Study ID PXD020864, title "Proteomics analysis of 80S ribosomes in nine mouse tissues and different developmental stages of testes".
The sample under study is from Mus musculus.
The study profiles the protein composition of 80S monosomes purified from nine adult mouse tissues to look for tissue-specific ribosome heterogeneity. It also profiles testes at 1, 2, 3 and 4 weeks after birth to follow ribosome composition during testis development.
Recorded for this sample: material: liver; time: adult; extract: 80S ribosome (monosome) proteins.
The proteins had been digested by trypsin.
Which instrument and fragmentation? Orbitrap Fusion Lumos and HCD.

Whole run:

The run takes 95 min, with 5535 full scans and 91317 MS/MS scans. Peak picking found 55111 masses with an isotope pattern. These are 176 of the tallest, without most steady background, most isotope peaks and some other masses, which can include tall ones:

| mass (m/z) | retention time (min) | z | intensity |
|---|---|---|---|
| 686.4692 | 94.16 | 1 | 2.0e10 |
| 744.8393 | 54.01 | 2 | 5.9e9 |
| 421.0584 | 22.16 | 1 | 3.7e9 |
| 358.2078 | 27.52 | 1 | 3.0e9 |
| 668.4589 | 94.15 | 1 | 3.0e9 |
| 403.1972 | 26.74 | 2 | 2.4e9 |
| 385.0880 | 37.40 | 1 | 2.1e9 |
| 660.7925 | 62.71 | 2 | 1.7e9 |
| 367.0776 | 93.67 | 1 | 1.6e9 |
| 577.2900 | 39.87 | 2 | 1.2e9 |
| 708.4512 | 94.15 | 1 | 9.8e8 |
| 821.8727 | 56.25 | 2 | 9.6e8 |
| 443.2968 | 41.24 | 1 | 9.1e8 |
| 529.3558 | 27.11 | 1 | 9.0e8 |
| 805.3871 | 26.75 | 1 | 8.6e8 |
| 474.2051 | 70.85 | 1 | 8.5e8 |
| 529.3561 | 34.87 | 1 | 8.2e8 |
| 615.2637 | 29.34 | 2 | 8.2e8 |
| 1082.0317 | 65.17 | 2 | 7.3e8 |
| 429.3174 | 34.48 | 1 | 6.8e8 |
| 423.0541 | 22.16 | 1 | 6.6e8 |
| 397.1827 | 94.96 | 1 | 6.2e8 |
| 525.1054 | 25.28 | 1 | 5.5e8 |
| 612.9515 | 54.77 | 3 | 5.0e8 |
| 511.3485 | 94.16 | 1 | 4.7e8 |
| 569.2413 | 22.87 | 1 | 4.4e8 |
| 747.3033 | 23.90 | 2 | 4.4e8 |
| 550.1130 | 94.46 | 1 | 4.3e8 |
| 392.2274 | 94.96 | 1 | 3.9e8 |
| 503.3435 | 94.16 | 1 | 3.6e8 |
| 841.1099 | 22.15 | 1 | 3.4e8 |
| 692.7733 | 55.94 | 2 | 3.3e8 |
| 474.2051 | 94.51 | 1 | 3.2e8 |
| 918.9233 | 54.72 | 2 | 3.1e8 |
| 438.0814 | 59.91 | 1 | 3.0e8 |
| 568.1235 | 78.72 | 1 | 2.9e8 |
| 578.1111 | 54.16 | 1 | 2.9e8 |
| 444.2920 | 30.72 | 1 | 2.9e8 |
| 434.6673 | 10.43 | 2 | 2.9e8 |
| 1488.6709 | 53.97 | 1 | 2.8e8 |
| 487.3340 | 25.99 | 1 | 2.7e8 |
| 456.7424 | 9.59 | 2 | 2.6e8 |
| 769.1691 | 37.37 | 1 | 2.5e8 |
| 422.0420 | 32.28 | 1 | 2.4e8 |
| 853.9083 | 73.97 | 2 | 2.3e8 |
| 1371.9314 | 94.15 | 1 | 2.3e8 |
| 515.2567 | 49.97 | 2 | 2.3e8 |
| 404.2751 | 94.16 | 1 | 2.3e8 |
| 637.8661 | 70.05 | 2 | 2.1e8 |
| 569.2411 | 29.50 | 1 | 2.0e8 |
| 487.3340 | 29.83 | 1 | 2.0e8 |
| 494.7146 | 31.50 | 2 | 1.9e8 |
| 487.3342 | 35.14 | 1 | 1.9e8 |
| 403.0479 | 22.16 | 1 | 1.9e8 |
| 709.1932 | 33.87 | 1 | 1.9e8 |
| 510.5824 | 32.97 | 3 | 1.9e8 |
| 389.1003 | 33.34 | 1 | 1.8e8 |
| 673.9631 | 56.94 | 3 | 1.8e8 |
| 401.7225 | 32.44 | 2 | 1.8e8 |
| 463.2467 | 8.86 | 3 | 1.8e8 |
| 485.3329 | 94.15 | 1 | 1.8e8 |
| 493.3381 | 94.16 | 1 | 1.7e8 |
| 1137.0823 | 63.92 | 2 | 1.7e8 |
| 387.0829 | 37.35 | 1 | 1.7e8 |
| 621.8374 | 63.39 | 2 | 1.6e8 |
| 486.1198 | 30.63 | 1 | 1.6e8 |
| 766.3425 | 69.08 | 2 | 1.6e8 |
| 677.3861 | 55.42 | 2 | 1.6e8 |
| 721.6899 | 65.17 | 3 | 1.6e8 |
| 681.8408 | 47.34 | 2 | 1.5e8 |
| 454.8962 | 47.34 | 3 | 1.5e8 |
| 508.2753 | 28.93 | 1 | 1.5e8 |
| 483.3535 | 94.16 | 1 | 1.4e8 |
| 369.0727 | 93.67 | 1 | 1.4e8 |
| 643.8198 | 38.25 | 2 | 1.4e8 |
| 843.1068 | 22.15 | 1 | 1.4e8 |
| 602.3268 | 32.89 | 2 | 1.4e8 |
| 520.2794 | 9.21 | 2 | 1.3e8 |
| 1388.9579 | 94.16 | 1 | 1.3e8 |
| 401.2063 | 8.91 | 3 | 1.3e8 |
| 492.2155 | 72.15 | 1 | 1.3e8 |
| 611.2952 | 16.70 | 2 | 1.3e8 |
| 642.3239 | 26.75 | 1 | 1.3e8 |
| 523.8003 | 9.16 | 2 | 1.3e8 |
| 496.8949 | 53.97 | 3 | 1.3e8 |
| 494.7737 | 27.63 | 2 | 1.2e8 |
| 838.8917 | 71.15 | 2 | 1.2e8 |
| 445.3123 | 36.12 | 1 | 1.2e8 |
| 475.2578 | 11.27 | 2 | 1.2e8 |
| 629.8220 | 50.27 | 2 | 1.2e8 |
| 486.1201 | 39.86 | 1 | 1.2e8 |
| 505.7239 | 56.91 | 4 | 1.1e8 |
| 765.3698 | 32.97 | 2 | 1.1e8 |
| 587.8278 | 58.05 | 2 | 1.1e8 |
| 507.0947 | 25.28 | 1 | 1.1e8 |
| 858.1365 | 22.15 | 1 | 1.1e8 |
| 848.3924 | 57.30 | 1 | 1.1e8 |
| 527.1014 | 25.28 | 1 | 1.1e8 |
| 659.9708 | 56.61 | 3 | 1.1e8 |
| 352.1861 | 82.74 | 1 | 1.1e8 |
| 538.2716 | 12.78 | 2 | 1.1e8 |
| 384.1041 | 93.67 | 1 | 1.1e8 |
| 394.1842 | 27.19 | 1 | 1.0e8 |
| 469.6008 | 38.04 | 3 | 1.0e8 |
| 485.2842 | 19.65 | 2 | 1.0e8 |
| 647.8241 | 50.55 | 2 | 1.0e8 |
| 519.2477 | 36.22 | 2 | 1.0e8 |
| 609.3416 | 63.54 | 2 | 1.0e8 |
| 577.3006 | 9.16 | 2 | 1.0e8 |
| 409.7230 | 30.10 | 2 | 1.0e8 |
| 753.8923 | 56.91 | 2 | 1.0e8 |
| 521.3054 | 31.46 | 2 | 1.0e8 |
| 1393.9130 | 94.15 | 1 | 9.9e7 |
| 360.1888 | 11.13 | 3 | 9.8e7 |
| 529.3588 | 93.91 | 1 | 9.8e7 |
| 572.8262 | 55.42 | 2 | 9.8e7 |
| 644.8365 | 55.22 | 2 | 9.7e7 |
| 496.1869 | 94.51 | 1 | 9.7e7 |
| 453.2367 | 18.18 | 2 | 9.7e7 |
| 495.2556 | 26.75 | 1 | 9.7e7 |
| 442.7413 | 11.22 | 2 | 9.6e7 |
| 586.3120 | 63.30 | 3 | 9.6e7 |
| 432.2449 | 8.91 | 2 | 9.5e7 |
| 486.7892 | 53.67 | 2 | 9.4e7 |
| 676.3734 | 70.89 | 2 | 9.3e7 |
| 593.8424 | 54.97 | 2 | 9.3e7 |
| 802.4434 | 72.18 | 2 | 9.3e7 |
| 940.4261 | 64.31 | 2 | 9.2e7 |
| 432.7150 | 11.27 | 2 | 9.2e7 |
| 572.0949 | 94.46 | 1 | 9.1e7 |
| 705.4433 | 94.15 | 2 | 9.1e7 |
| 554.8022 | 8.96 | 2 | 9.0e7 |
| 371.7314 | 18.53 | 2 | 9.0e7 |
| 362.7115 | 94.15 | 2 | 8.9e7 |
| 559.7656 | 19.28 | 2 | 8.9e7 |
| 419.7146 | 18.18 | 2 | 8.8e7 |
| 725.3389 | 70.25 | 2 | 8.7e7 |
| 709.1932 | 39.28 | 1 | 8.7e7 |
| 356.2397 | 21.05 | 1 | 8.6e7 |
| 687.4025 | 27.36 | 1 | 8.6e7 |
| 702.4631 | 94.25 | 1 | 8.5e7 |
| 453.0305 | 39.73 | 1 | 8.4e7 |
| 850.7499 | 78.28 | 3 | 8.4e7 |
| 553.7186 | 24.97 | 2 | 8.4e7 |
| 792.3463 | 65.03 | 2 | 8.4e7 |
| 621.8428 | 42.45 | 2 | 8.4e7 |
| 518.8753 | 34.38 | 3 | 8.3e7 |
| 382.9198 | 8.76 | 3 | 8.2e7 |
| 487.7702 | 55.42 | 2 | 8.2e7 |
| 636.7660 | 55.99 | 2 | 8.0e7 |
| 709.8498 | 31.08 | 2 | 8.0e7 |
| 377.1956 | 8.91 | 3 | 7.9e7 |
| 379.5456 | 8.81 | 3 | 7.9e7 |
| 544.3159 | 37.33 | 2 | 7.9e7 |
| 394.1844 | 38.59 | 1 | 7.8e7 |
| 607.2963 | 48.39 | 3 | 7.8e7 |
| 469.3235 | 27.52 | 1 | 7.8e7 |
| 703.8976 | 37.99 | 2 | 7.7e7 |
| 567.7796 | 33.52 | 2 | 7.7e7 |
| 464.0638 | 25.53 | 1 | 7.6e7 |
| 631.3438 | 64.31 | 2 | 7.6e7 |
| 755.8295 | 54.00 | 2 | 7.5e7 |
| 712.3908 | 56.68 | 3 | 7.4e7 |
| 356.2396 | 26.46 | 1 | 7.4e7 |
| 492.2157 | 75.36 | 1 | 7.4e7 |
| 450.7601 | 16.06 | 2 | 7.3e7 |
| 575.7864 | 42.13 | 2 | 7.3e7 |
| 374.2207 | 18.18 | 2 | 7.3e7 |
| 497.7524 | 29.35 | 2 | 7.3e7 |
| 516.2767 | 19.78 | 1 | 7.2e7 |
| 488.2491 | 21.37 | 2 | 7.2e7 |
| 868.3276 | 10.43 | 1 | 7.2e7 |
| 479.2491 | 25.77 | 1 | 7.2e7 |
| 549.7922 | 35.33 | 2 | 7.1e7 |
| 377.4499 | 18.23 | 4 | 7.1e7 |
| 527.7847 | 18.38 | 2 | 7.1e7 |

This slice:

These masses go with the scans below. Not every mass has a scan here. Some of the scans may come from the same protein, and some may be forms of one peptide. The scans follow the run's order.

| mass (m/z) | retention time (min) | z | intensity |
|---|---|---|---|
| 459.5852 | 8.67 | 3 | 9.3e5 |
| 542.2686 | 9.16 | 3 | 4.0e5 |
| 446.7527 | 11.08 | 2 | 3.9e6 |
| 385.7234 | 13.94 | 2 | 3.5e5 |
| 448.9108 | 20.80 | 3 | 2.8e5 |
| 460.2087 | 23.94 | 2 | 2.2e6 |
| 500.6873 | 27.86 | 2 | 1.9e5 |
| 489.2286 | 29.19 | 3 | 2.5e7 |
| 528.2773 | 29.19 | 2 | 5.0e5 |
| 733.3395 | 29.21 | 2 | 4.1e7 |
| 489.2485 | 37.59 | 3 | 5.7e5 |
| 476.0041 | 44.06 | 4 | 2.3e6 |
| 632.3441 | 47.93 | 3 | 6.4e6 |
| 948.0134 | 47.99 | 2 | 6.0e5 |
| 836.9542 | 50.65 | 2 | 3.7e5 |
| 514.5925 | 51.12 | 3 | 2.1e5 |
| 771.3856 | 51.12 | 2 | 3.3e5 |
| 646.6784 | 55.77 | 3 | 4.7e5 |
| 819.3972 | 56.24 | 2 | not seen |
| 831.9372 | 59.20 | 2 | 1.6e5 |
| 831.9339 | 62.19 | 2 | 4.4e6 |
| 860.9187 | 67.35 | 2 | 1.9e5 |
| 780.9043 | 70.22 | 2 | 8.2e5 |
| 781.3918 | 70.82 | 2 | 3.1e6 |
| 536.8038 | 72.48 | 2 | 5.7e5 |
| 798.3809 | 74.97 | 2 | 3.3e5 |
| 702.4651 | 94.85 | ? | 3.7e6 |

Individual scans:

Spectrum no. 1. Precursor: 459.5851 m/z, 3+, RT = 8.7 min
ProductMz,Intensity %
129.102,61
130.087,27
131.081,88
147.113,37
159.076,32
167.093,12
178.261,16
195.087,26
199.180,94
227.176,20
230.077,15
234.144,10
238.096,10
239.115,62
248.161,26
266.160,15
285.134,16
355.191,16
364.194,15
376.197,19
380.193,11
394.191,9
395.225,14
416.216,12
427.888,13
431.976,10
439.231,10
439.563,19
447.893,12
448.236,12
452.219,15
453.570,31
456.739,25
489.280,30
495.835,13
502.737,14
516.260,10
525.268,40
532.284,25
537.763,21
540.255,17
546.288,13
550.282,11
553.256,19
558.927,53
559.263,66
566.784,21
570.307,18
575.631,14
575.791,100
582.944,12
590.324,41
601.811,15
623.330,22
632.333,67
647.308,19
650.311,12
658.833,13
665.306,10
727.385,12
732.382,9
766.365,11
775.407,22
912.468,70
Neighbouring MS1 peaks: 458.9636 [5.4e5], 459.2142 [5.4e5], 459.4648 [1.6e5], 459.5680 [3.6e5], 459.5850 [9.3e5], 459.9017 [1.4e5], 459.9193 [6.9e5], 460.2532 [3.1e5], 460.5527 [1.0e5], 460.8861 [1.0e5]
Top hit: LLTHHKDHFTK (confident, 99%)
Protein: T-complex protein 1 subunit beta (Cct2, P80314)
Identified fragments: 575.791 -> y9²⁺ | 199.180 -> a2 | 912.468 -> y7 | 632.333 -> y10²⁺ | 129.102 -> y1-H2O | 525.268 -> y8²⁺ | 147.113 -> y1 | 130.087 -> y1-NH3 | 248.161 -> y2 | 456.739 -> y7²⁺ | 532.284 -> y4 | 623.330 -> y10-H2O²⁺ | 775.407 -> y6 | 566.784 -> y9-H2O²⁺ | 227.176 -> b2 | 647.308 -> y5 | 395.225 -> y3 | 516.260 -> y8-H2O²⁺

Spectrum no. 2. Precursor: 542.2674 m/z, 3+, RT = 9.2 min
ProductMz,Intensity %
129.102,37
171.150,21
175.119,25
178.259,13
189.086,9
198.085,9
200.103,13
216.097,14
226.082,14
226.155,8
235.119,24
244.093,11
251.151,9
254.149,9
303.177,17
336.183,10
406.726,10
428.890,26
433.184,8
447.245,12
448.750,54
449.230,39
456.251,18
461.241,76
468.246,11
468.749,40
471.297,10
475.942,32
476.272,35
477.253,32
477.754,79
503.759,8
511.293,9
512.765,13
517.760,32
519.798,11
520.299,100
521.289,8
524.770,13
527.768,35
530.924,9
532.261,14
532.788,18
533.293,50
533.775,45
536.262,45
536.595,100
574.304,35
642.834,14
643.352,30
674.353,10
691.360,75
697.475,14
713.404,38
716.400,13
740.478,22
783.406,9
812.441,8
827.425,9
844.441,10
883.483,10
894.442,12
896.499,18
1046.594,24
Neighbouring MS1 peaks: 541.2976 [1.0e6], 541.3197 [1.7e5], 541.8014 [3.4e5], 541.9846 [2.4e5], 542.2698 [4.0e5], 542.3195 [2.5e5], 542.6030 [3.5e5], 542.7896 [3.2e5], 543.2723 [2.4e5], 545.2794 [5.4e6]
Top hit: QDPHLHPENPERR (confident, 99%)
Protein: Large ribosomal subunit protein bL28m (Mrpl28, Q9D1B9)
Identified fragments: 536.595 -> precursor-NH3³⁺ | 461.241 -> y11³⁺ | 691.360 -> y11²⁺ | 536.262 -> precursor-H2O³⁺ | 449.230 -> y7²⁺ | 574.304 -> y9²⁺ | 517.760 -> y8²⁺ | 428.890 -> y10³⁺ | 175.119 -> y1 | 226.082 -> b2-H2O | 216.097 -> a2 | 642.834 -> y10²⁺ | 244.093 -> b2 | 336.183 -> y5²⁺

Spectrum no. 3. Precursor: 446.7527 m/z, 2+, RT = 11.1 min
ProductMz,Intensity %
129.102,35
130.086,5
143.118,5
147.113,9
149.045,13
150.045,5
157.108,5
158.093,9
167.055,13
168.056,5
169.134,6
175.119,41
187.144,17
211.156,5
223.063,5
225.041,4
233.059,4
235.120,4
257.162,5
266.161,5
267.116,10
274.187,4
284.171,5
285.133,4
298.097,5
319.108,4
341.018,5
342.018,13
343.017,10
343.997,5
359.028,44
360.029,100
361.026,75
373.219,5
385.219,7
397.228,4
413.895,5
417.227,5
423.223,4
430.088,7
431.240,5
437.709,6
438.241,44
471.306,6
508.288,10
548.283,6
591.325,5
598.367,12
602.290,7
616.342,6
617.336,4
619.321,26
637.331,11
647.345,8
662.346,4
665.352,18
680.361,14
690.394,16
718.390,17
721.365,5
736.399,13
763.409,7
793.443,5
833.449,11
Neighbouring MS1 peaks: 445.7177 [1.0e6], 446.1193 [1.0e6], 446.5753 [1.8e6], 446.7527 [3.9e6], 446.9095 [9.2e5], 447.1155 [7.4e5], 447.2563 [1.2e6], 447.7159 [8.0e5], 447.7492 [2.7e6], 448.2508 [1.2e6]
Top hit: RVEYAVR (confident, 99%)
Protein: Alanine aminotransferase 1 (Gpt, Q8QZR5)
Identified fragments: 438.241 -> precursor-NH3²⁺ | 175.119 -> y1 | 619.321 -> b5 | 718.390 -> b6 | 690.394 -> a6 | 736.399 -> y6 | 637.331 -> y5 | 508.288 -> y4 | 158.093 -> y1-NH3 | 385.219 -> b3 | 602.290 -> b5-NH3 | 548.283 -> b4 | 591.325 -> a5 | 257.162 -> y2-NH3 | 157.108 -> y1-H2O | 274.187 -> y2
Probable co-eluting peptide: NGM[Oxidation]ILKPHFHK (3+, m/z 446.58): 147.113 -> y1 | 284.171 -> y2 | 319.108 -> b3 | 431.240 -> y3 | 665.352 -> y5 | 793.443 -> y6

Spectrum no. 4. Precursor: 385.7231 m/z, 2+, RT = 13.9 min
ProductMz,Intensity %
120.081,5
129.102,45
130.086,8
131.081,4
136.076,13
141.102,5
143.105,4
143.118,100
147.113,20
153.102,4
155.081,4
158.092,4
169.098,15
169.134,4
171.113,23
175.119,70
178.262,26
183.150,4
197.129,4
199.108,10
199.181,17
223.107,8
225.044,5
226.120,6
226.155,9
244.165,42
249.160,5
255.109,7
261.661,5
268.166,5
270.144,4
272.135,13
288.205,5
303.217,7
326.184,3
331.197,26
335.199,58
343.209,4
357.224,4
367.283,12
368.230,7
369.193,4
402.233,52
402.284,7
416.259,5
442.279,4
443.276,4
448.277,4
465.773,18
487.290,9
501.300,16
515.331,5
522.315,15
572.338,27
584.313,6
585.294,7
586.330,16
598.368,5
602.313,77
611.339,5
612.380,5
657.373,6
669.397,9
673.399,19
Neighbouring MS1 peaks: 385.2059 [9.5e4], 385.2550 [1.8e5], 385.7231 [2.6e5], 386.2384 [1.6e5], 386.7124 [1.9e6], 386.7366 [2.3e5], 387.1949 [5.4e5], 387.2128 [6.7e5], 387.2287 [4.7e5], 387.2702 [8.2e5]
Top hit: TPAVPSAK (confident, 99%)
Protein: Alpha-methylacyl-CoA racemase (Amacr, O09174)
Identified fragments: 335.199 -> y7²⁺ | 402.233 -> y4 | 129.102 -> y1-H2O | 572.338 -> y6 | 171.113 -> a2 | 147.113 -> y1 | 501.300 -> y5 | 199.108 -> b2 | 669.397 -> y7 | 130.086 -> y1-NH3 | 268.166 -> int. PAV | 270.144 -> b3

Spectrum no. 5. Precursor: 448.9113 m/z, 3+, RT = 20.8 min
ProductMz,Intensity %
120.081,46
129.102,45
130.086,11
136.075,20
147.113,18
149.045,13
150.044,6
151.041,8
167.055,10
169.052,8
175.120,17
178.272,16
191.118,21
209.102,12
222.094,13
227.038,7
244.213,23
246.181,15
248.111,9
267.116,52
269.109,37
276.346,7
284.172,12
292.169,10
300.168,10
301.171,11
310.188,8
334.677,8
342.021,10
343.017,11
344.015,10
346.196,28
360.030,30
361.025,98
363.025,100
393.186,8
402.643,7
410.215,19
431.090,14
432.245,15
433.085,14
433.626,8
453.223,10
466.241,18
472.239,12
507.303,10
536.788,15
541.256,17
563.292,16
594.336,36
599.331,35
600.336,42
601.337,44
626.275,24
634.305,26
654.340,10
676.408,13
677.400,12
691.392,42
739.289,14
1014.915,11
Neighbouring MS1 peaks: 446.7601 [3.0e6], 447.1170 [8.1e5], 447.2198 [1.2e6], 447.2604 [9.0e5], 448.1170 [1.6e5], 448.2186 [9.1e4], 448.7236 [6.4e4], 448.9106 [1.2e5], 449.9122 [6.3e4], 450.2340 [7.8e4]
Top hit: TK[Carbamyl]HMLPSGFRK (tentative, 45%) / [Carbamyl]-TKHMLPSGFRK (tentative, 45%)
Localization is not certain.
Protein: Large ribosomal subunit protein eL32 (Rpl32, P62911)
Identified fragments for the first candidate: 120.081 -> immonium F | 129.102 -> y1-H2O | 691.392 -> y6 | 594.336 -> y5 | 346.196 -> y6²⁺ | 410.215 -> b3 | 147.113 -> y1 | 541.256 -> b4 | 536.788 -> y9²⁺ | 130.086 -> y1-NH3 | 507.303 -> y4 | 654.340 -> b5 | 393.186 -> b3-NH3

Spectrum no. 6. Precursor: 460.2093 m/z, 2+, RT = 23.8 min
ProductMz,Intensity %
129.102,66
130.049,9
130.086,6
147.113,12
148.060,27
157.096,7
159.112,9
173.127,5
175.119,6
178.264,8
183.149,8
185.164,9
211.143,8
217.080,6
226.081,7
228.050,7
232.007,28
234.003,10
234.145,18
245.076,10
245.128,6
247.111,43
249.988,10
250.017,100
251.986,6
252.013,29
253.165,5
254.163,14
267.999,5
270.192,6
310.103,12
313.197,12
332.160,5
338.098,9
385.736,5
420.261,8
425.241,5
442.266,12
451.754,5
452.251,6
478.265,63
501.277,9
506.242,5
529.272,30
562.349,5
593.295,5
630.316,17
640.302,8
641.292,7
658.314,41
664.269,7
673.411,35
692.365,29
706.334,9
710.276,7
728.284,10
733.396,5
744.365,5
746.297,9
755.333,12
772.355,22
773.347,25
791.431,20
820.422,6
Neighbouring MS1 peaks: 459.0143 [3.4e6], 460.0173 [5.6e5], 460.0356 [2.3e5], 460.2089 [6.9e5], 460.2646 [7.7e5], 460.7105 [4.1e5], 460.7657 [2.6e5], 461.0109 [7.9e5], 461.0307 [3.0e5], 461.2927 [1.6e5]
Top hit: [Carbamyl]-LRSEENE (tentative, 60%)
Protein: Large ribosomal subunit protein eL32 (Rpl32, P62911), if the peptide is right
Identified fragments: 129.102 -> a1 | 658.314 -> b5 | 529.272 -> b4 | 148.060 -> y1 | 772.355 -> b6 | 630.316 -> a5 | 313.197 -> b2 | 755.333 -> b6-NH3 | 245.076 -> y2-NH3 | 130.049 -> y1-H2O | 501.277 -> a4 | 746.297 -> y6-NH3 | 640.302 -> b5-H2O | 157.096 -> b1 | 641.292 -> b5-NH3 | 744.365 -> a6

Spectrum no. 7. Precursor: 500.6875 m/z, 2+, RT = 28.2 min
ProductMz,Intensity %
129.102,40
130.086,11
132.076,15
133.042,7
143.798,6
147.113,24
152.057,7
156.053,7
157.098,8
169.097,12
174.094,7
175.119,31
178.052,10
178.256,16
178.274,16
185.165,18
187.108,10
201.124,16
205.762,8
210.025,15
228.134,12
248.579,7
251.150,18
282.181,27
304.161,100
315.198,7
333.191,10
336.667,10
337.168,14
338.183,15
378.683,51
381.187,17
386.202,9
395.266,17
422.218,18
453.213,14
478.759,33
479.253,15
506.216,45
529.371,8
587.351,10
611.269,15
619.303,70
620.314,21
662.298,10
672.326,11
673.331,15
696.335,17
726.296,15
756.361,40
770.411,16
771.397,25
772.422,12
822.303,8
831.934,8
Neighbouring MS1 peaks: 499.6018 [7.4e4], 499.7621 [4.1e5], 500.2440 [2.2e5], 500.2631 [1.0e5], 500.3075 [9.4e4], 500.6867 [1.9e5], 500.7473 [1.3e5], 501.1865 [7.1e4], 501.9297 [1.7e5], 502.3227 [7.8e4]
Top hit: NC[Carbamidomethyl]DMM[Oxidation]WK (tentative, 55%) / NC[Carbamidomethyl]DM[Oxidation]MWK (doubtful, 35%)
Localization is not certain.
Protein: Dihydropteridine reductase (Qdpr, Q8BVI4)
Identified fragments for the first candidate: 129.102 -> y1-H2O | 147.113 -> y1 | 611.269 -> y4 | 726.296 -> y5 | 130.086 -> y1-NH3 | 333.191 -> y2 | 662.298 -> y5-CH4SO | 133.042 -> immonium C(cam)

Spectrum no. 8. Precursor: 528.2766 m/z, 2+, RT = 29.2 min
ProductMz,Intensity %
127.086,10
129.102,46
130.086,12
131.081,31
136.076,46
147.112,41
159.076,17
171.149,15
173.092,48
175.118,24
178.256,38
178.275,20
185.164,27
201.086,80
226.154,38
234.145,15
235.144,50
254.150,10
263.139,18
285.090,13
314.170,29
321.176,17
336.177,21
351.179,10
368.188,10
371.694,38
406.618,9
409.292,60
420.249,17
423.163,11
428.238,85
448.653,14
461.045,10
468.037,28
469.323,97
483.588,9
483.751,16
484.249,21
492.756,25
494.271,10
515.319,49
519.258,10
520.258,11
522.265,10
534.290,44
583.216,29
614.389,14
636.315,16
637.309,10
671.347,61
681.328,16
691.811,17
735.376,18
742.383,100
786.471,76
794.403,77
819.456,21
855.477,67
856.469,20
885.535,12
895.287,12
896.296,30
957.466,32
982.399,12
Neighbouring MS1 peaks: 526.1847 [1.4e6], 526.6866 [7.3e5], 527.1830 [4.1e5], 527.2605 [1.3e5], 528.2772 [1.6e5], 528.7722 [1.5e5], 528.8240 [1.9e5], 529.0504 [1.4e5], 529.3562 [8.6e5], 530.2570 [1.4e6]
Top hit: AEIAHNVSSK (confident, 99%)
Protein: Large ribosomal subunit protein eL32 (Rpl32, P62911) (or a close relative)
Identified fragments: 742.383 -> y7 | 428.238 -> y8²⁺ | 201.086 -> b2 | 855.477 -> y8 | 671.347 -> y6 | 173.092 -> a2 | 129.102 -> y1-H2O | 534.290 -> y5 | 147.112 -> y1 | 371.694 -> y7²⁺ | 314.170 -> b3 | 492.756 -> y9²⁺ | 336.177 -> y6²⁺ | 484.249 -> y9-NH3²⁺ | 735.376 -> b7 | 321.176 -> y3 | 420.249 -> y4 | 483.751 -> y9-H2O²⁺ | 636.315 -> b6 | 234.145 -> y2 | 130.086 -> y1-NH3 | 522.265 -> b5 | 368.188 -> b7²⁺ | 494.271 -> a5 | 351.179 -> int. HNV

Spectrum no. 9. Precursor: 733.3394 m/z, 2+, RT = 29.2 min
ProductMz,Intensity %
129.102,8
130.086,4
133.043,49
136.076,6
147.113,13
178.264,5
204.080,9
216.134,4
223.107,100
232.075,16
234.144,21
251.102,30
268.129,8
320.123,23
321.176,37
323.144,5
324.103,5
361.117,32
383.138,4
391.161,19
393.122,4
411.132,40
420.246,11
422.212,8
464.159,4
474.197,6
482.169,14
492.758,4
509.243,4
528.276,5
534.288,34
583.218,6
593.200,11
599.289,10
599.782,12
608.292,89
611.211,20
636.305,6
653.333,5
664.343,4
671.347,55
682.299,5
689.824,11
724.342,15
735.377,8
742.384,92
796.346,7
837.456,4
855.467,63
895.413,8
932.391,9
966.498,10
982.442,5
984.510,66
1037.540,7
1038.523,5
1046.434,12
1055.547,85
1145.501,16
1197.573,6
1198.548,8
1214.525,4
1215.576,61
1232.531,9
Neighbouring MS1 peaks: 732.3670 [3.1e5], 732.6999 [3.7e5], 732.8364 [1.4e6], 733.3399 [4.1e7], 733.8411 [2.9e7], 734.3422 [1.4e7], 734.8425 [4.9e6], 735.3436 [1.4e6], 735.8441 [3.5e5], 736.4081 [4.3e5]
Against scan 8, the neutral mass is about 410.13 Da heavier. Shared peaks include that scan's y2, y3, y4, y5, y6, y7, y8 and y9²⁺. Shifted by that mass: scan 8's b2 to 611.211 (b5 here), b5 to 932.391 (b8 here), b6 to 1046.434 (b9 here), b7 to 1145.501 (b10 here).
Top hit: SYC[Carbamidomethyl]AEIAHNVSSK (confident, 99%)
Protein: Large ribosomal subunit protein eL32 (Rpl32, P62911)
Identified fragments: 223.107 -> a2 | 742.384 -> y7 | 608.292 -> y11²⁺ | 1055.547 -> y10 | 984.510 -> y9 | 855.467 -> y8 | 1215.576 -> y11 | 671.347 -> y6 | 133.043 -> immonium C(cam) | 411.132 -> b3 | 321.176 -> y3 | 534.288 -> y5 | 361.117 -> int. C[Carbamidomethyl]AE | 251.102 -> b2 | 234.144 -> y2 | 611.211 -> b5 | 1145.501 -> b10 | 232.075 -> int. C[Carbamidomethyl]A | 482.169 -> b4 | 147.113 -> y1 | 599.782 -> y11-NH3²⁺ | 1046.434 -> b9 | 420.246 -> y4 | 593.200 -> b5-H2O | 689.824 -> y12²⁺ | 966.498 -> y9-H2O | 599.289 -> y11-H2O²⁺ | 932.391 -> b8 | 204.080 -> int. C[Carbamidomethyl]A-CO | 1232.531 -> b11 | 1198.548 -> y11-NH3 | 129.102 -> y1-H2O | 422.212 -> int. AHNV | 1037.540 -> y10-H2O | 136.076 -> immonium Y | 474.197 -> int. C[Carbamidomethyl]AEI | 1197.573 -> y11-H2O | 583.218 -> a5 | 528.276 -> y10²⁺ | 324.103 -> int. YC[Carbamidomethyl] | 1038.523 -> y10-NH3 | 653.333 -> y6-H2O | 323.144 -> int. AHN | 130.086 -> y1-NH3 | 383.138 -> a3 | 1214.525 -> b11-H2O | 464.159 -> b4-H2O | 216.134 -> y2-H2O | 837.456 -> y8-H2O | 492.758 -> y9²⁺ | 393.122 -> b3-H2O

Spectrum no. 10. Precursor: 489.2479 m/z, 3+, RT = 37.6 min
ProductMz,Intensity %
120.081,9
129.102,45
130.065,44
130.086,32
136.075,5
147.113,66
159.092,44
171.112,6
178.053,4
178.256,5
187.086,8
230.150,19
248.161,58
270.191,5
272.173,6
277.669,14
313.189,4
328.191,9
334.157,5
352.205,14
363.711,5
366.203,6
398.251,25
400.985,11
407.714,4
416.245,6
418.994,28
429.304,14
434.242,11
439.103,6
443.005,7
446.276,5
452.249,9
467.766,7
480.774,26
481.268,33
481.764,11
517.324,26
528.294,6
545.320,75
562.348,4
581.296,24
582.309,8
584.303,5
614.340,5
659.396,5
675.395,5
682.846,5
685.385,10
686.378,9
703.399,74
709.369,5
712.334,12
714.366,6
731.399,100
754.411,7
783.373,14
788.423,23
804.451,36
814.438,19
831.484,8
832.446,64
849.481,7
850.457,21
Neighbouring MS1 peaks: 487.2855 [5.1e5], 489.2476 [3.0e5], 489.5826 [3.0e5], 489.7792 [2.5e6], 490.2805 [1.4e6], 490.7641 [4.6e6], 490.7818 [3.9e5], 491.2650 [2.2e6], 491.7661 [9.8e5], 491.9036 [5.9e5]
Top hit: TPGKEAVAMESFAK (confident, 99%)
Protein: T-complex protein 1 subunit beta (Cct2, P80314)
Identified fragments: 147.113 -> y1 | 129.102 -> y1-H2O | 130.086 -> y1-NH3 | 581.296 -> y5 | 783.373 -> y7 | 712.334 -> y6 | 434.242 -> y4-H2O | 120.081 -> immonium F | 452.249 -> y4 | 754.411 -> b8 | 171.112 -> a2 | 584.303 -> b6 | 682.846 -> y13²⁺

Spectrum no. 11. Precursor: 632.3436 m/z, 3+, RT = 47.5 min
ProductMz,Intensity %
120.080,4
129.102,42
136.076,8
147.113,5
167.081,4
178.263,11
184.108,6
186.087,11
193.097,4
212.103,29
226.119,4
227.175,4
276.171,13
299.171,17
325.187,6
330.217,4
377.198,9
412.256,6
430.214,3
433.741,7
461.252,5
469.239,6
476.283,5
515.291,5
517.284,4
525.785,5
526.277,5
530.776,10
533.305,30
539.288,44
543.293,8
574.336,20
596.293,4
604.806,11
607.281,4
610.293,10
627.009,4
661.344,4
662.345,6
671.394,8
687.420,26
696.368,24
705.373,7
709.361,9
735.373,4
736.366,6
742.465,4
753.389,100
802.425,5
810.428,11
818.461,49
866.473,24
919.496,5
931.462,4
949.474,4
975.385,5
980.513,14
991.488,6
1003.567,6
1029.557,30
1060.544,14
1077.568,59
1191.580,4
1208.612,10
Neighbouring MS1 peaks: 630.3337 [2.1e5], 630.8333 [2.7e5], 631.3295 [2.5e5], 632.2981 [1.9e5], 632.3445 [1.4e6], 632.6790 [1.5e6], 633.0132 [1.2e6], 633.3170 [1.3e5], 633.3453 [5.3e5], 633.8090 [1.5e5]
Top hit: FKGQILMPNIGYGSNKK (confident, 99%)
Protein: Large ribosomal subunit protein eL32 (Rpl32, P62911)
Identified fragments: 753.389 -> y7 | 1077.568 -> y10 | 818.461 -> b7 | 539.288 -> y10²⁺ | 129.102 -> y1-H2O | 533.305 -> y5 | 1029.557 -> b9 | 212.103 -> int. PN | 687.420 -> b6 | 696.368 -> y6 | 866.473 -> y8 | 574.336 -> b5 | 299.171 -> int. GQI | 1060.544 -> y10-NH3 | 980.513 -> y9 | 276.171 -> b2 | 810.428 -> y15²⁺ | 186.087 -> int. GQ | 604.806 -> y11²⁺ | 1208.612 -> y11 | 530.776 -> y10-NH3²⁺ | 377.198 -> y7²⁺ | 136.076 -> immonium Y | 433.741 -> y8²⁺ | 736.366 -> y7-NH3 | 412.256 -> int. GQIL | 184.108 -> int. PN-CO | 325.187 -> int. PNI | 461.252 -> b4 | 147.113 -> y1 | 476.283 -> y4 | 120.080 -> immonium F | 735.373 -> y7-H2O | 596.293 -> y11-NH3²⁺ | 227.175 -> int. IL | 1191.580 -> y11-NH3

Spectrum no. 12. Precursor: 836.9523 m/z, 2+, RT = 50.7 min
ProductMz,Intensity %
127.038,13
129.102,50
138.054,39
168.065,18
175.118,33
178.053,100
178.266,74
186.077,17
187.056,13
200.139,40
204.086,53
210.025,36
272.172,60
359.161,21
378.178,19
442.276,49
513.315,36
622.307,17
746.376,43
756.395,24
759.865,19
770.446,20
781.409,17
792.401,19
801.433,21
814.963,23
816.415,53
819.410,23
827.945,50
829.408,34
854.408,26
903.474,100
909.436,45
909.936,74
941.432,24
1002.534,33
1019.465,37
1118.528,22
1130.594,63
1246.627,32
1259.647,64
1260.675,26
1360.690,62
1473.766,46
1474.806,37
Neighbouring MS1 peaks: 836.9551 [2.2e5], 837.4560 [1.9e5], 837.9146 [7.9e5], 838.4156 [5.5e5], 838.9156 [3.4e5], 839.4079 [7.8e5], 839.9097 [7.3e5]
Top hit: AKLTEQVFNEAPGIR (confident, 99%)
Protein: Alanine aminotransferase 1 (Gpt, Q8QZR5)
Identified fragments: 903.474 -> y8 | 1259.647 -> y11 | 1130.594 -> y10 | 1360.690 -> y12 | 827.945 -> precursor-H2O²⁺ | 442.276 -> y4 | 1473.766 -> y13 | 200.139 -> b2 | 513.315 -> y5 | 175.118 -> y1 | 1002.534 -> y9 | 756.395 -> y7 | 801.433 -> y14²⁺ | 770.446 -> b7

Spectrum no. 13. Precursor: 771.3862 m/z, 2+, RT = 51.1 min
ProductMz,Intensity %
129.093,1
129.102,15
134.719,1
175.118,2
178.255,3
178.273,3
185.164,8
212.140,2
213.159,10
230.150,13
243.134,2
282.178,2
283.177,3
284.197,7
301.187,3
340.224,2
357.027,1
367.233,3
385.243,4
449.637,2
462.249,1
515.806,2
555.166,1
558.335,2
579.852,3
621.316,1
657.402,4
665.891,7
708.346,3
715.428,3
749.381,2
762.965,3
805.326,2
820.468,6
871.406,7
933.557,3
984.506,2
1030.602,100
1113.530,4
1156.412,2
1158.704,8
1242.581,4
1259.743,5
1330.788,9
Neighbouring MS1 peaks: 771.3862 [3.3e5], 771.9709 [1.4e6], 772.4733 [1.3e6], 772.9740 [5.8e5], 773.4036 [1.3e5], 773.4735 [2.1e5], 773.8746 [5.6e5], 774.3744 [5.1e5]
Top hit: VSLEEIYSGC[Carbamidomethyl]TKR (fairly confident, 90%)
Protein: DnaJ homolog subfamily B member 4 (Dnajb4, Q9D832)
Identified fragments: 871.406 -> y7 | 1242.581 -> y10 | 1113.530 -> y9 | 708.346 -> y6 | 175.118 -> y1 | 282.178 -> b3-H2O | 984.506 -> y8 | 621.316 -> y5

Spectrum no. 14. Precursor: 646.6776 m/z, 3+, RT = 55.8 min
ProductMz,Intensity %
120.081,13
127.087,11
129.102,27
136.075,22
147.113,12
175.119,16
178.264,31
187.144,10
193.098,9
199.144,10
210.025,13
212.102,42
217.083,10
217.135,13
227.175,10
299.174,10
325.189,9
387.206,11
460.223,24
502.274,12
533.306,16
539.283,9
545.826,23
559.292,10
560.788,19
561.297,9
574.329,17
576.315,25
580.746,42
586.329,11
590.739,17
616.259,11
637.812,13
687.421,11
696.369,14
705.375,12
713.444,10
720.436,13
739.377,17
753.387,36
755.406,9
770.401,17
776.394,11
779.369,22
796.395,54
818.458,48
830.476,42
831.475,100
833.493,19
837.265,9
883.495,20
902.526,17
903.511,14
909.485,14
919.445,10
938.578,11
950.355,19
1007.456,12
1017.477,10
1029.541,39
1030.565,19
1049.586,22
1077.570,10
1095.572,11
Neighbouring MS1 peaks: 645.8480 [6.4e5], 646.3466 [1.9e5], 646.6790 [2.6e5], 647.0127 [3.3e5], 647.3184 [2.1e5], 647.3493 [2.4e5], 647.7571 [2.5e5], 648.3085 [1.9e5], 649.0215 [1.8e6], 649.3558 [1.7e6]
Relative to scan 11, this peptide measures about 43.00 Da heavier. The peaks in common include that scan's b5, b6, b7, b9 and y1. Moved by the same mass, divided by the ion's charge: that scan's y5 to 576.315, y6 to 739.377, y7 to 796.395, y8 to 909.485, y10²⁺ to 560.788.
Top hit: FKGQILMPNIGYGSNK[Carbamyl]K (fairly confident, 85%)
Protein: Large ribosomal subunit protein eL32 (Rpl32, P62911)
Identified fragments: 796.395 -> y7 | 818.458 -> b7 | 1029.541 -> b9 | 129.102 -> y1-H2O | 576.315 -> y5 | 136.075 -> immonium Y | 779.369 -> y7-NH3 | 560.788 -> y10²⁺ | 739.377 -> y6 | 574.329 -> b5 | 909.485 -> y8 | 120.081 -> immonium F | 147.113 -> y1 | 687.421 -> b6 | 559.292 -> y5-NH3 | 299.174 -> int. GQI | 325.189 -> int. PNI

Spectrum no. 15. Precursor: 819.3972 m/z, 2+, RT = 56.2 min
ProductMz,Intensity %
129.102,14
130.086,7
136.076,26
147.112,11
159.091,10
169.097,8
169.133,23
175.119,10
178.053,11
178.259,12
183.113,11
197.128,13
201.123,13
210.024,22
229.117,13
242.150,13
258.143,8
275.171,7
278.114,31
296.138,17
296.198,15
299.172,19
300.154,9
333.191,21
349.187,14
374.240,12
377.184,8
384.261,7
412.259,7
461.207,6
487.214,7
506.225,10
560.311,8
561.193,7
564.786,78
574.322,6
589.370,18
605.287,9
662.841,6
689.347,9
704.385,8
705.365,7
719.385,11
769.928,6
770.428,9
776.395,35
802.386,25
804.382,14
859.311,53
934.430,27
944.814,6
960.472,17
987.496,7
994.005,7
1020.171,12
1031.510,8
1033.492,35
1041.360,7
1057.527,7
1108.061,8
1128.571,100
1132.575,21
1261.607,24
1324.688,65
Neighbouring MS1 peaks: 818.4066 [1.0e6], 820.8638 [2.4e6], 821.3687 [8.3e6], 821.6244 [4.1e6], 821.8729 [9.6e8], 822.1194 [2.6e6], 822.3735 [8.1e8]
Top hit: GGYVEVVNMDAEVQK (confident, 99%)
Protein: Alanine aminotransferase 1 (Gpt, Q8QZR5)
Identified fragments: 1033.492 -> y9 | 278.114 -> b3 | 934.430 -> y8 | 136.076 -> immonium Y | 802.386 -> y7-H2O | 1261.607 -> y11 | 1132.575 -> y10 | 129.102 -> y1-H2O | 349.187 -> a4 | 374.240 -> y3 | 147.112 -> y1 | 506.225 -> b5 | 300.154 -> int. AEV | 689.347 -> y6 | 605.287 -> b6 | 258.143 -> y2-NH3 | 377.184 -> b4 | 275.171 -> y2 | 130.086 -> y1-NH3 | 574.322 -> y5

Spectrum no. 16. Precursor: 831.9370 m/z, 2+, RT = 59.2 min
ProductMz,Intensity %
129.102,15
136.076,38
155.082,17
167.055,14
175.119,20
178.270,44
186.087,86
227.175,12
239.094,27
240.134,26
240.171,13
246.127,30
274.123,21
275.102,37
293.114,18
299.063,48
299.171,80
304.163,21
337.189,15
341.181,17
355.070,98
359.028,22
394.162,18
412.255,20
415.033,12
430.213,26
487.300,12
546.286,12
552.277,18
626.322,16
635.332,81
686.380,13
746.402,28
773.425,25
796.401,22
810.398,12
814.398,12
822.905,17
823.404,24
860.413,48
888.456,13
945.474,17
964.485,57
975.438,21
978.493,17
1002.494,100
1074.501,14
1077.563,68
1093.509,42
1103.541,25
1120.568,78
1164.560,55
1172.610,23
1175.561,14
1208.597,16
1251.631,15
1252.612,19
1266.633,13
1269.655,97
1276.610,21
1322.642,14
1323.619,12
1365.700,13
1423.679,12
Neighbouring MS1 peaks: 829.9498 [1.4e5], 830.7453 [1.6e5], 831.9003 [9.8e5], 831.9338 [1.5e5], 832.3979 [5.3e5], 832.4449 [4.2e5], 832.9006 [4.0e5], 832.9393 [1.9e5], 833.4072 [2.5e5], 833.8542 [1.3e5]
Top hit: GQILMPNIGYGSNK[Carbamyl]K (doubtful, 35%)
Protein: Large ribosomal subunit protein eL32 (Rpl32, P62911), if the peptide is right
Identified fragments: 186.087 -> b2 | 299.171 -> b3 | 1120.568 -> y10 | 136.076 -> immonium Y | 1103.541 -> y10-NH3 | 796.401 -> y7 | 412.255 -> b4 | 552.277 -> y10-NH3²⁺ | 626.322 -> y11²⁺ | 1251.631 -> y11 | 129.102 -> y1-H2O

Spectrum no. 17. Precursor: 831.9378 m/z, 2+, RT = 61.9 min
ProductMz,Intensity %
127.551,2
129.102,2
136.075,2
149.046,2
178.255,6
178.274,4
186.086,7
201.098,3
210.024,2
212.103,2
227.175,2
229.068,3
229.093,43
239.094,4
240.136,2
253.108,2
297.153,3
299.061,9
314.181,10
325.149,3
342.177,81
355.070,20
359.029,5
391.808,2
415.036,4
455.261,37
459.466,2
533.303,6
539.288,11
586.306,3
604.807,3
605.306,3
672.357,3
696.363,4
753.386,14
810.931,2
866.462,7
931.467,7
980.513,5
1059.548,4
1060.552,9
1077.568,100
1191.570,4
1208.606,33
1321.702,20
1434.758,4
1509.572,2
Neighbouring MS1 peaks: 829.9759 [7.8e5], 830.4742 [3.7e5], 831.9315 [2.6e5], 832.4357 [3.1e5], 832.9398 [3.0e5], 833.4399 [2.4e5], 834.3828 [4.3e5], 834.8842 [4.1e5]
Compared with scan 11, this peptide measures about 232.15 Da lighter. Shared peaks include that scan's y6, y7, y8, y9, y10, y10²⁺, y11 and y11²⁺. Moved by the same mass: that scan's b6 to 455.261 (b4 here), b7 to 586.306 (b5 here).
Top hit: [Carbamyl]-GQILMPNIGYGSNKK (fairly confident, 90%)
Protein: Large ribosomal subunit protein eL32 (Rpl32, P62911)
Identified fragments: 1077.568 -> y10 | 342.177 -> b3 | 229.093 -> b2 | 455.261 -> b4 | 1208.606 -> y11 | 1321.702 -> y12 | 753.386 -> y7 | 539.288 -> y10²⁺ | 314.181 -> a3 | 866.462 -> y8 | 533.303 -> y5 | 980.513 -> y9 | 696.363 -> y6 | 1191.570 -> y11-NH3 | 1059.548 -> y10-H2O | 325.149 -> b3-NH3 | 605.306 -> y11²⁺ M+1 | 604.807 -> y11²⁺ | 201.098 -> a2 | 586.306 -> b5 | 227.175 -> int. IL | 129.102 -> y1-H2O | 212.103 -> int. PN | 136.075 -> immonium Y

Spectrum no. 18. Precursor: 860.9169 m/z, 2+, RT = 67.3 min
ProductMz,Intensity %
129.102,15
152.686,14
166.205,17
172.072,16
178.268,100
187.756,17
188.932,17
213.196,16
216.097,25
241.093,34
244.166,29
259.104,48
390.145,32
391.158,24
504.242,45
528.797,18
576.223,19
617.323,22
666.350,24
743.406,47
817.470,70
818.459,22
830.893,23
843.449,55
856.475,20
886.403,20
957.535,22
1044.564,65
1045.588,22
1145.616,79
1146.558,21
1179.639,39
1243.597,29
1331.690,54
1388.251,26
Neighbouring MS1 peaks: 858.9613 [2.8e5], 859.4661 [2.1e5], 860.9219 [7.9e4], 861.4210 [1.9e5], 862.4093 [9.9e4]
Top hit: [Carbamyl]-QSMWTSTISSHLATK (fairly confident, 90%)
Protein: Dihydropteridine reductase (Qdpr, Q8BVI4)
Identified fragments: 1145.616 -> y11 | 1044.564 -> y10 | 1331.690 -> y12 | 259.104 -> b2 | 743.406 -> y7 | 241.093 -> b2-H2O | 390.145 -> b3 | 666.350 -> y12²⁺ | 957.535 -> y9 | 856.475 -> y8 | 576.223 -> b4 | 172.072 -> b1 | 129.102 -> y1-H2O

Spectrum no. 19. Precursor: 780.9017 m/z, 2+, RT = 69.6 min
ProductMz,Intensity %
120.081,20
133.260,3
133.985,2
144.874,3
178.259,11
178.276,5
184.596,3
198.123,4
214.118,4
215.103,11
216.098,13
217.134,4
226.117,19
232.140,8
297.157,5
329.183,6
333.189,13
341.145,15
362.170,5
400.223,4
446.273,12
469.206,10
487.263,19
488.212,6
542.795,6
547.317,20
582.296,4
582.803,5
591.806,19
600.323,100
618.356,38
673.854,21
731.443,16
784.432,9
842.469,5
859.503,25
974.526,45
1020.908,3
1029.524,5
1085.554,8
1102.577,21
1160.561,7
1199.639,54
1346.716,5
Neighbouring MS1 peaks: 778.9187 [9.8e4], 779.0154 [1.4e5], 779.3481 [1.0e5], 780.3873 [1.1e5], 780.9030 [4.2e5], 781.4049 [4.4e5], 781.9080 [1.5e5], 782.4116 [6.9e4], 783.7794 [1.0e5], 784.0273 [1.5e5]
Top hit: VDFPQDQLATLTGR (confident, 99%)
Protein: Malate dehydrogenase, mitochondrial (Mdh2, P08249)
Identified fragments: 600.323 -> y11²⁺ | 1199.639 -> y11 | 974.526 -> y9 | 618.356 -> y6 | 859.503 -> y8 | 673.854 -> y12²⁺ | 1102.577 -> y10 | 120.081 -> immonium F | 547.317 -> y5 | 226.117 -> int. PQ | 591.806 -> y11-NH3²⁺ | 731.443 -> y7 | 341.145 -> int. PQD | 333.189 -> y3 | 446.273 -> y4 | 215.103 -> b2 | 469.206 -> int. PQDQ | 232.140 -> y2 | 1085.554 -> y10-NH3 | 488.212 -> int. DFPQ | 542.795 -> y10-H2O²⁺ | 362.170 -> b3 | 1346.716 -> y12 | 842.469 -> y8-NH3 | 198.123 -> int. PQ-CO
Probable co-eluting peptide: TNLAMMNPSLPGWK (2+, m/z 780.39): 216.098 -> b2 | 329.183 -> b3 | 487.263 -> y4 | 784.432 -> y7 | 1029.524 -> y9 | 1160.561 -> y10

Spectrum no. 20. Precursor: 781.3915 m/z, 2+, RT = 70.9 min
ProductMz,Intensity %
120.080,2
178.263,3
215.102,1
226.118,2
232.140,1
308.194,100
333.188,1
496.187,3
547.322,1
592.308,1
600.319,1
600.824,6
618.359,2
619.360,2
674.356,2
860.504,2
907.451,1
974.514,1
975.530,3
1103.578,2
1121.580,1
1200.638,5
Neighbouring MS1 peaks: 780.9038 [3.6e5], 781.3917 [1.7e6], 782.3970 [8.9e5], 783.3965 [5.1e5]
Top hit: VDFPQ[Deamidated]DQLATLTGR (tentative, 50%) / VDFPQDQ[Deamidated]LATLTGR (tentative, 50%)
Localization is not certain.
Protein: Malate dehydrogenase, mitochondrial (Mdh2, P08249)
Identified fragments for the first candidate: 600.824 -> y11²⁺ | 1200.638 -> y11 | 120.080 -> immonium F | 674.356 -> y12²⁺ | 1103.578 -> y10 | 618.359 -> y6 | 592.308 -> y11-NH3²⁺ | 215.102 -> b2 | 974.514 -> y9 | 333.188 -> y3 | 547.322 -> y5 | 232.140 -> y2

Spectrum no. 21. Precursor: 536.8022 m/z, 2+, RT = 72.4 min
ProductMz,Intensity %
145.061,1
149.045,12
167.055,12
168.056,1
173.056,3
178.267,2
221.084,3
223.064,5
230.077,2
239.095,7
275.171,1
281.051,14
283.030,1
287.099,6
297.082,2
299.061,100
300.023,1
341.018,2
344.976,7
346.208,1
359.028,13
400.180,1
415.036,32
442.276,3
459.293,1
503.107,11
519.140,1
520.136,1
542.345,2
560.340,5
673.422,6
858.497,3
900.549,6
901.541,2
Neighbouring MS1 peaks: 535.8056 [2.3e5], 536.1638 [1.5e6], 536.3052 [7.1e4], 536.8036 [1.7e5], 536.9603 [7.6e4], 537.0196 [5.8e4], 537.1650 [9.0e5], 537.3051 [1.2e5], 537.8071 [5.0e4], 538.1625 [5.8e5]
Top hit: [Carbamyl]-EGGLLTLAGAK (tentative, 40%)
Protein: Dihydropteridine reductase (Qdpr, Q8BVI4), if the peptide is right
Identified fragments: 900.549 -> y10 | 287.099 -> b3 | 673.422 -> y7 | 560.340 -> y6 | 173.056 -> b1 | 230.077 -> b2 | 400.180 -> b4 | 459.293 -> y5 | 346.208 -> y4 | 275.171 -> y3 | 145.061 -> a1

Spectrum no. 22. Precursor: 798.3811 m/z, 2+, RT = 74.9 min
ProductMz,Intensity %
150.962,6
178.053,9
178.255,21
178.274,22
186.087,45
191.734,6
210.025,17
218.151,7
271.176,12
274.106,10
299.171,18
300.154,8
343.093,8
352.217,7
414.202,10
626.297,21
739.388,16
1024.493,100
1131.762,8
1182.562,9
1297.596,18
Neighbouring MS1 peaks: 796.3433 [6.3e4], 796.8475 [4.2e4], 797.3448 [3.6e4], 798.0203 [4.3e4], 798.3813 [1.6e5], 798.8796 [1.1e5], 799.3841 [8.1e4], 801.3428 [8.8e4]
Top hit: [Carbamyl]-AALDGTPGMIGYGMAK (tentative, 40%)
Protein: Dihydropteridine reductase (Qdpr, Q8BVI4), if the peptide is right
Identified fragments: 1024.493 -> y10 | 186.087 -> b2 | 626.297 -> y6 | 1297.596 -> y13 | 299.171 -> b3 | 739.388 -> y7 | 271.176 -> a3 | 414.202 -> b4 | 274.106 -> int. DGT | 1182.562 -> y12 | 300.154 -> int. ALD | 218.151 -> y2

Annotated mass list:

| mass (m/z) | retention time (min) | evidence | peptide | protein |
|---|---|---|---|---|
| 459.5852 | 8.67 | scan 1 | LLTHHKDHFTK | Cct2 |
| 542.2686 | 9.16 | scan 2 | QDPHLHPENPERR | Mrpl28 |
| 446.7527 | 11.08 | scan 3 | RVEYAVR | Gpt |
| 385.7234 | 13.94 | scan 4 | TPAVPSAK | Amacr |
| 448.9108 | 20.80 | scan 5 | TK[Carbamyl]HMLPSGFRK (site uncertain) | Rpl32 |
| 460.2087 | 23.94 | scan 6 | [Carbamyl]-LRSEENE (uncertain) | Rpl32, if the peptide is right |
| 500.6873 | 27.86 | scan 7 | NC[Carbamidomethyl]DMM[Oxidation]WK (site uncertain) | Qdpr |
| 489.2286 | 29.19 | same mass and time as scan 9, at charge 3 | SYC[Carbamidomethyl]AEIAHNVSSK | Rpl32 |
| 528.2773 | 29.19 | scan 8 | AEIAHNVSSK | Rpl32 (or a close relative) |
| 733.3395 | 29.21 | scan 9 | SYC[Carbamidomethyl]AEIAHNVSSK | Rpl32 |
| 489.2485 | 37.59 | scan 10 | TPGKEAVAMESFAK | Cct2 |
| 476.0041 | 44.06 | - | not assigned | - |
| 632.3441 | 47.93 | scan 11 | FKGQILMPNIGYGSNKK | Rpl32 |
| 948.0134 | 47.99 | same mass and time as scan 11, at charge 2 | FKGQILMPNIGYGSNKK | Rpl32 |
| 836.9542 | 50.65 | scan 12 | AKLTEQVFNEAPGIR | Gpt |
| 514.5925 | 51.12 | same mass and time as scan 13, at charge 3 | VSLEEIYSGC[Carbamidomethyl]TKR | Dnajb4 |
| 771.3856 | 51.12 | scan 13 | VSLEEIYSGC[Carbamidomethyl]TKR | Dnajb4 |
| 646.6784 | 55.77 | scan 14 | FKGQILMPNIGYGSNK[Carbamyl]K | Rpl32 |
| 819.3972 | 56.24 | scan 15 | GGYVEVVNMDAEVQK | Gpt |
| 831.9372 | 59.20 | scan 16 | GQILMPNIGYGSNK[Carbamyl]K (only a guess) | Rpl32, if the peptide is right |
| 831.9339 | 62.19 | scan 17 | [Carbamyl]-GQILMPNIGYGSNKK | Rpl32 |
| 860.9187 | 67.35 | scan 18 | [Carbamyl]-QSMWTSTISSHLATK | Qdpr |
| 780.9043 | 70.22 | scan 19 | VDFPQDQLATLTGR | Mdh2 |
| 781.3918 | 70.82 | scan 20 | VDFPQ[Deamidated]DQLATLTGR (site uncertain) | Mdh2 |
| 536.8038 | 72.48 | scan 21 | [Carbamyl]-EGGLLTLAGAK (only a guess) | Qdpr, if the peptide is right |
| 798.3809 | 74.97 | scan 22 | [Carbamyl]-AALDGTPGMIGYGMAK (only a guess) | Qdpr, if the peptide is right |
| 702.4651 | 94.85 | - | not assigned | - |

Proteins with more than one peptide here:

- Scans 1 and 10: 2 peptides of T-complex protein 1 subunit beta (Cct2, P80314). These scans cover residues 171-181 and 428-441 of its 535 residues.
- Scans 3, 12 and 15: 3 peptides of Alanine aminotransferase 1 (Gpt, Q8QZR5). These scans cover residues 32-38, 324-338 and 390-404 of its 496 residues.
- Scans 5, 8, 9, 11, 14 and 17: 5 peptides of Large ribosomal subunit protein eL32 (Rpl32, P62911). These scans cover residues 49-76 and 94-106 of its 135 residues. 1 of the peptides could also come from a close relative. Scans 6 and 16 may belong here too.
- Scans 7 and 18: 2 peptides of Dihydropteridine reductase (Qdpr, Q8BVI4). These scans cover residues 100-121 of its 241 residues. Scans 21 and 22 may belong here too.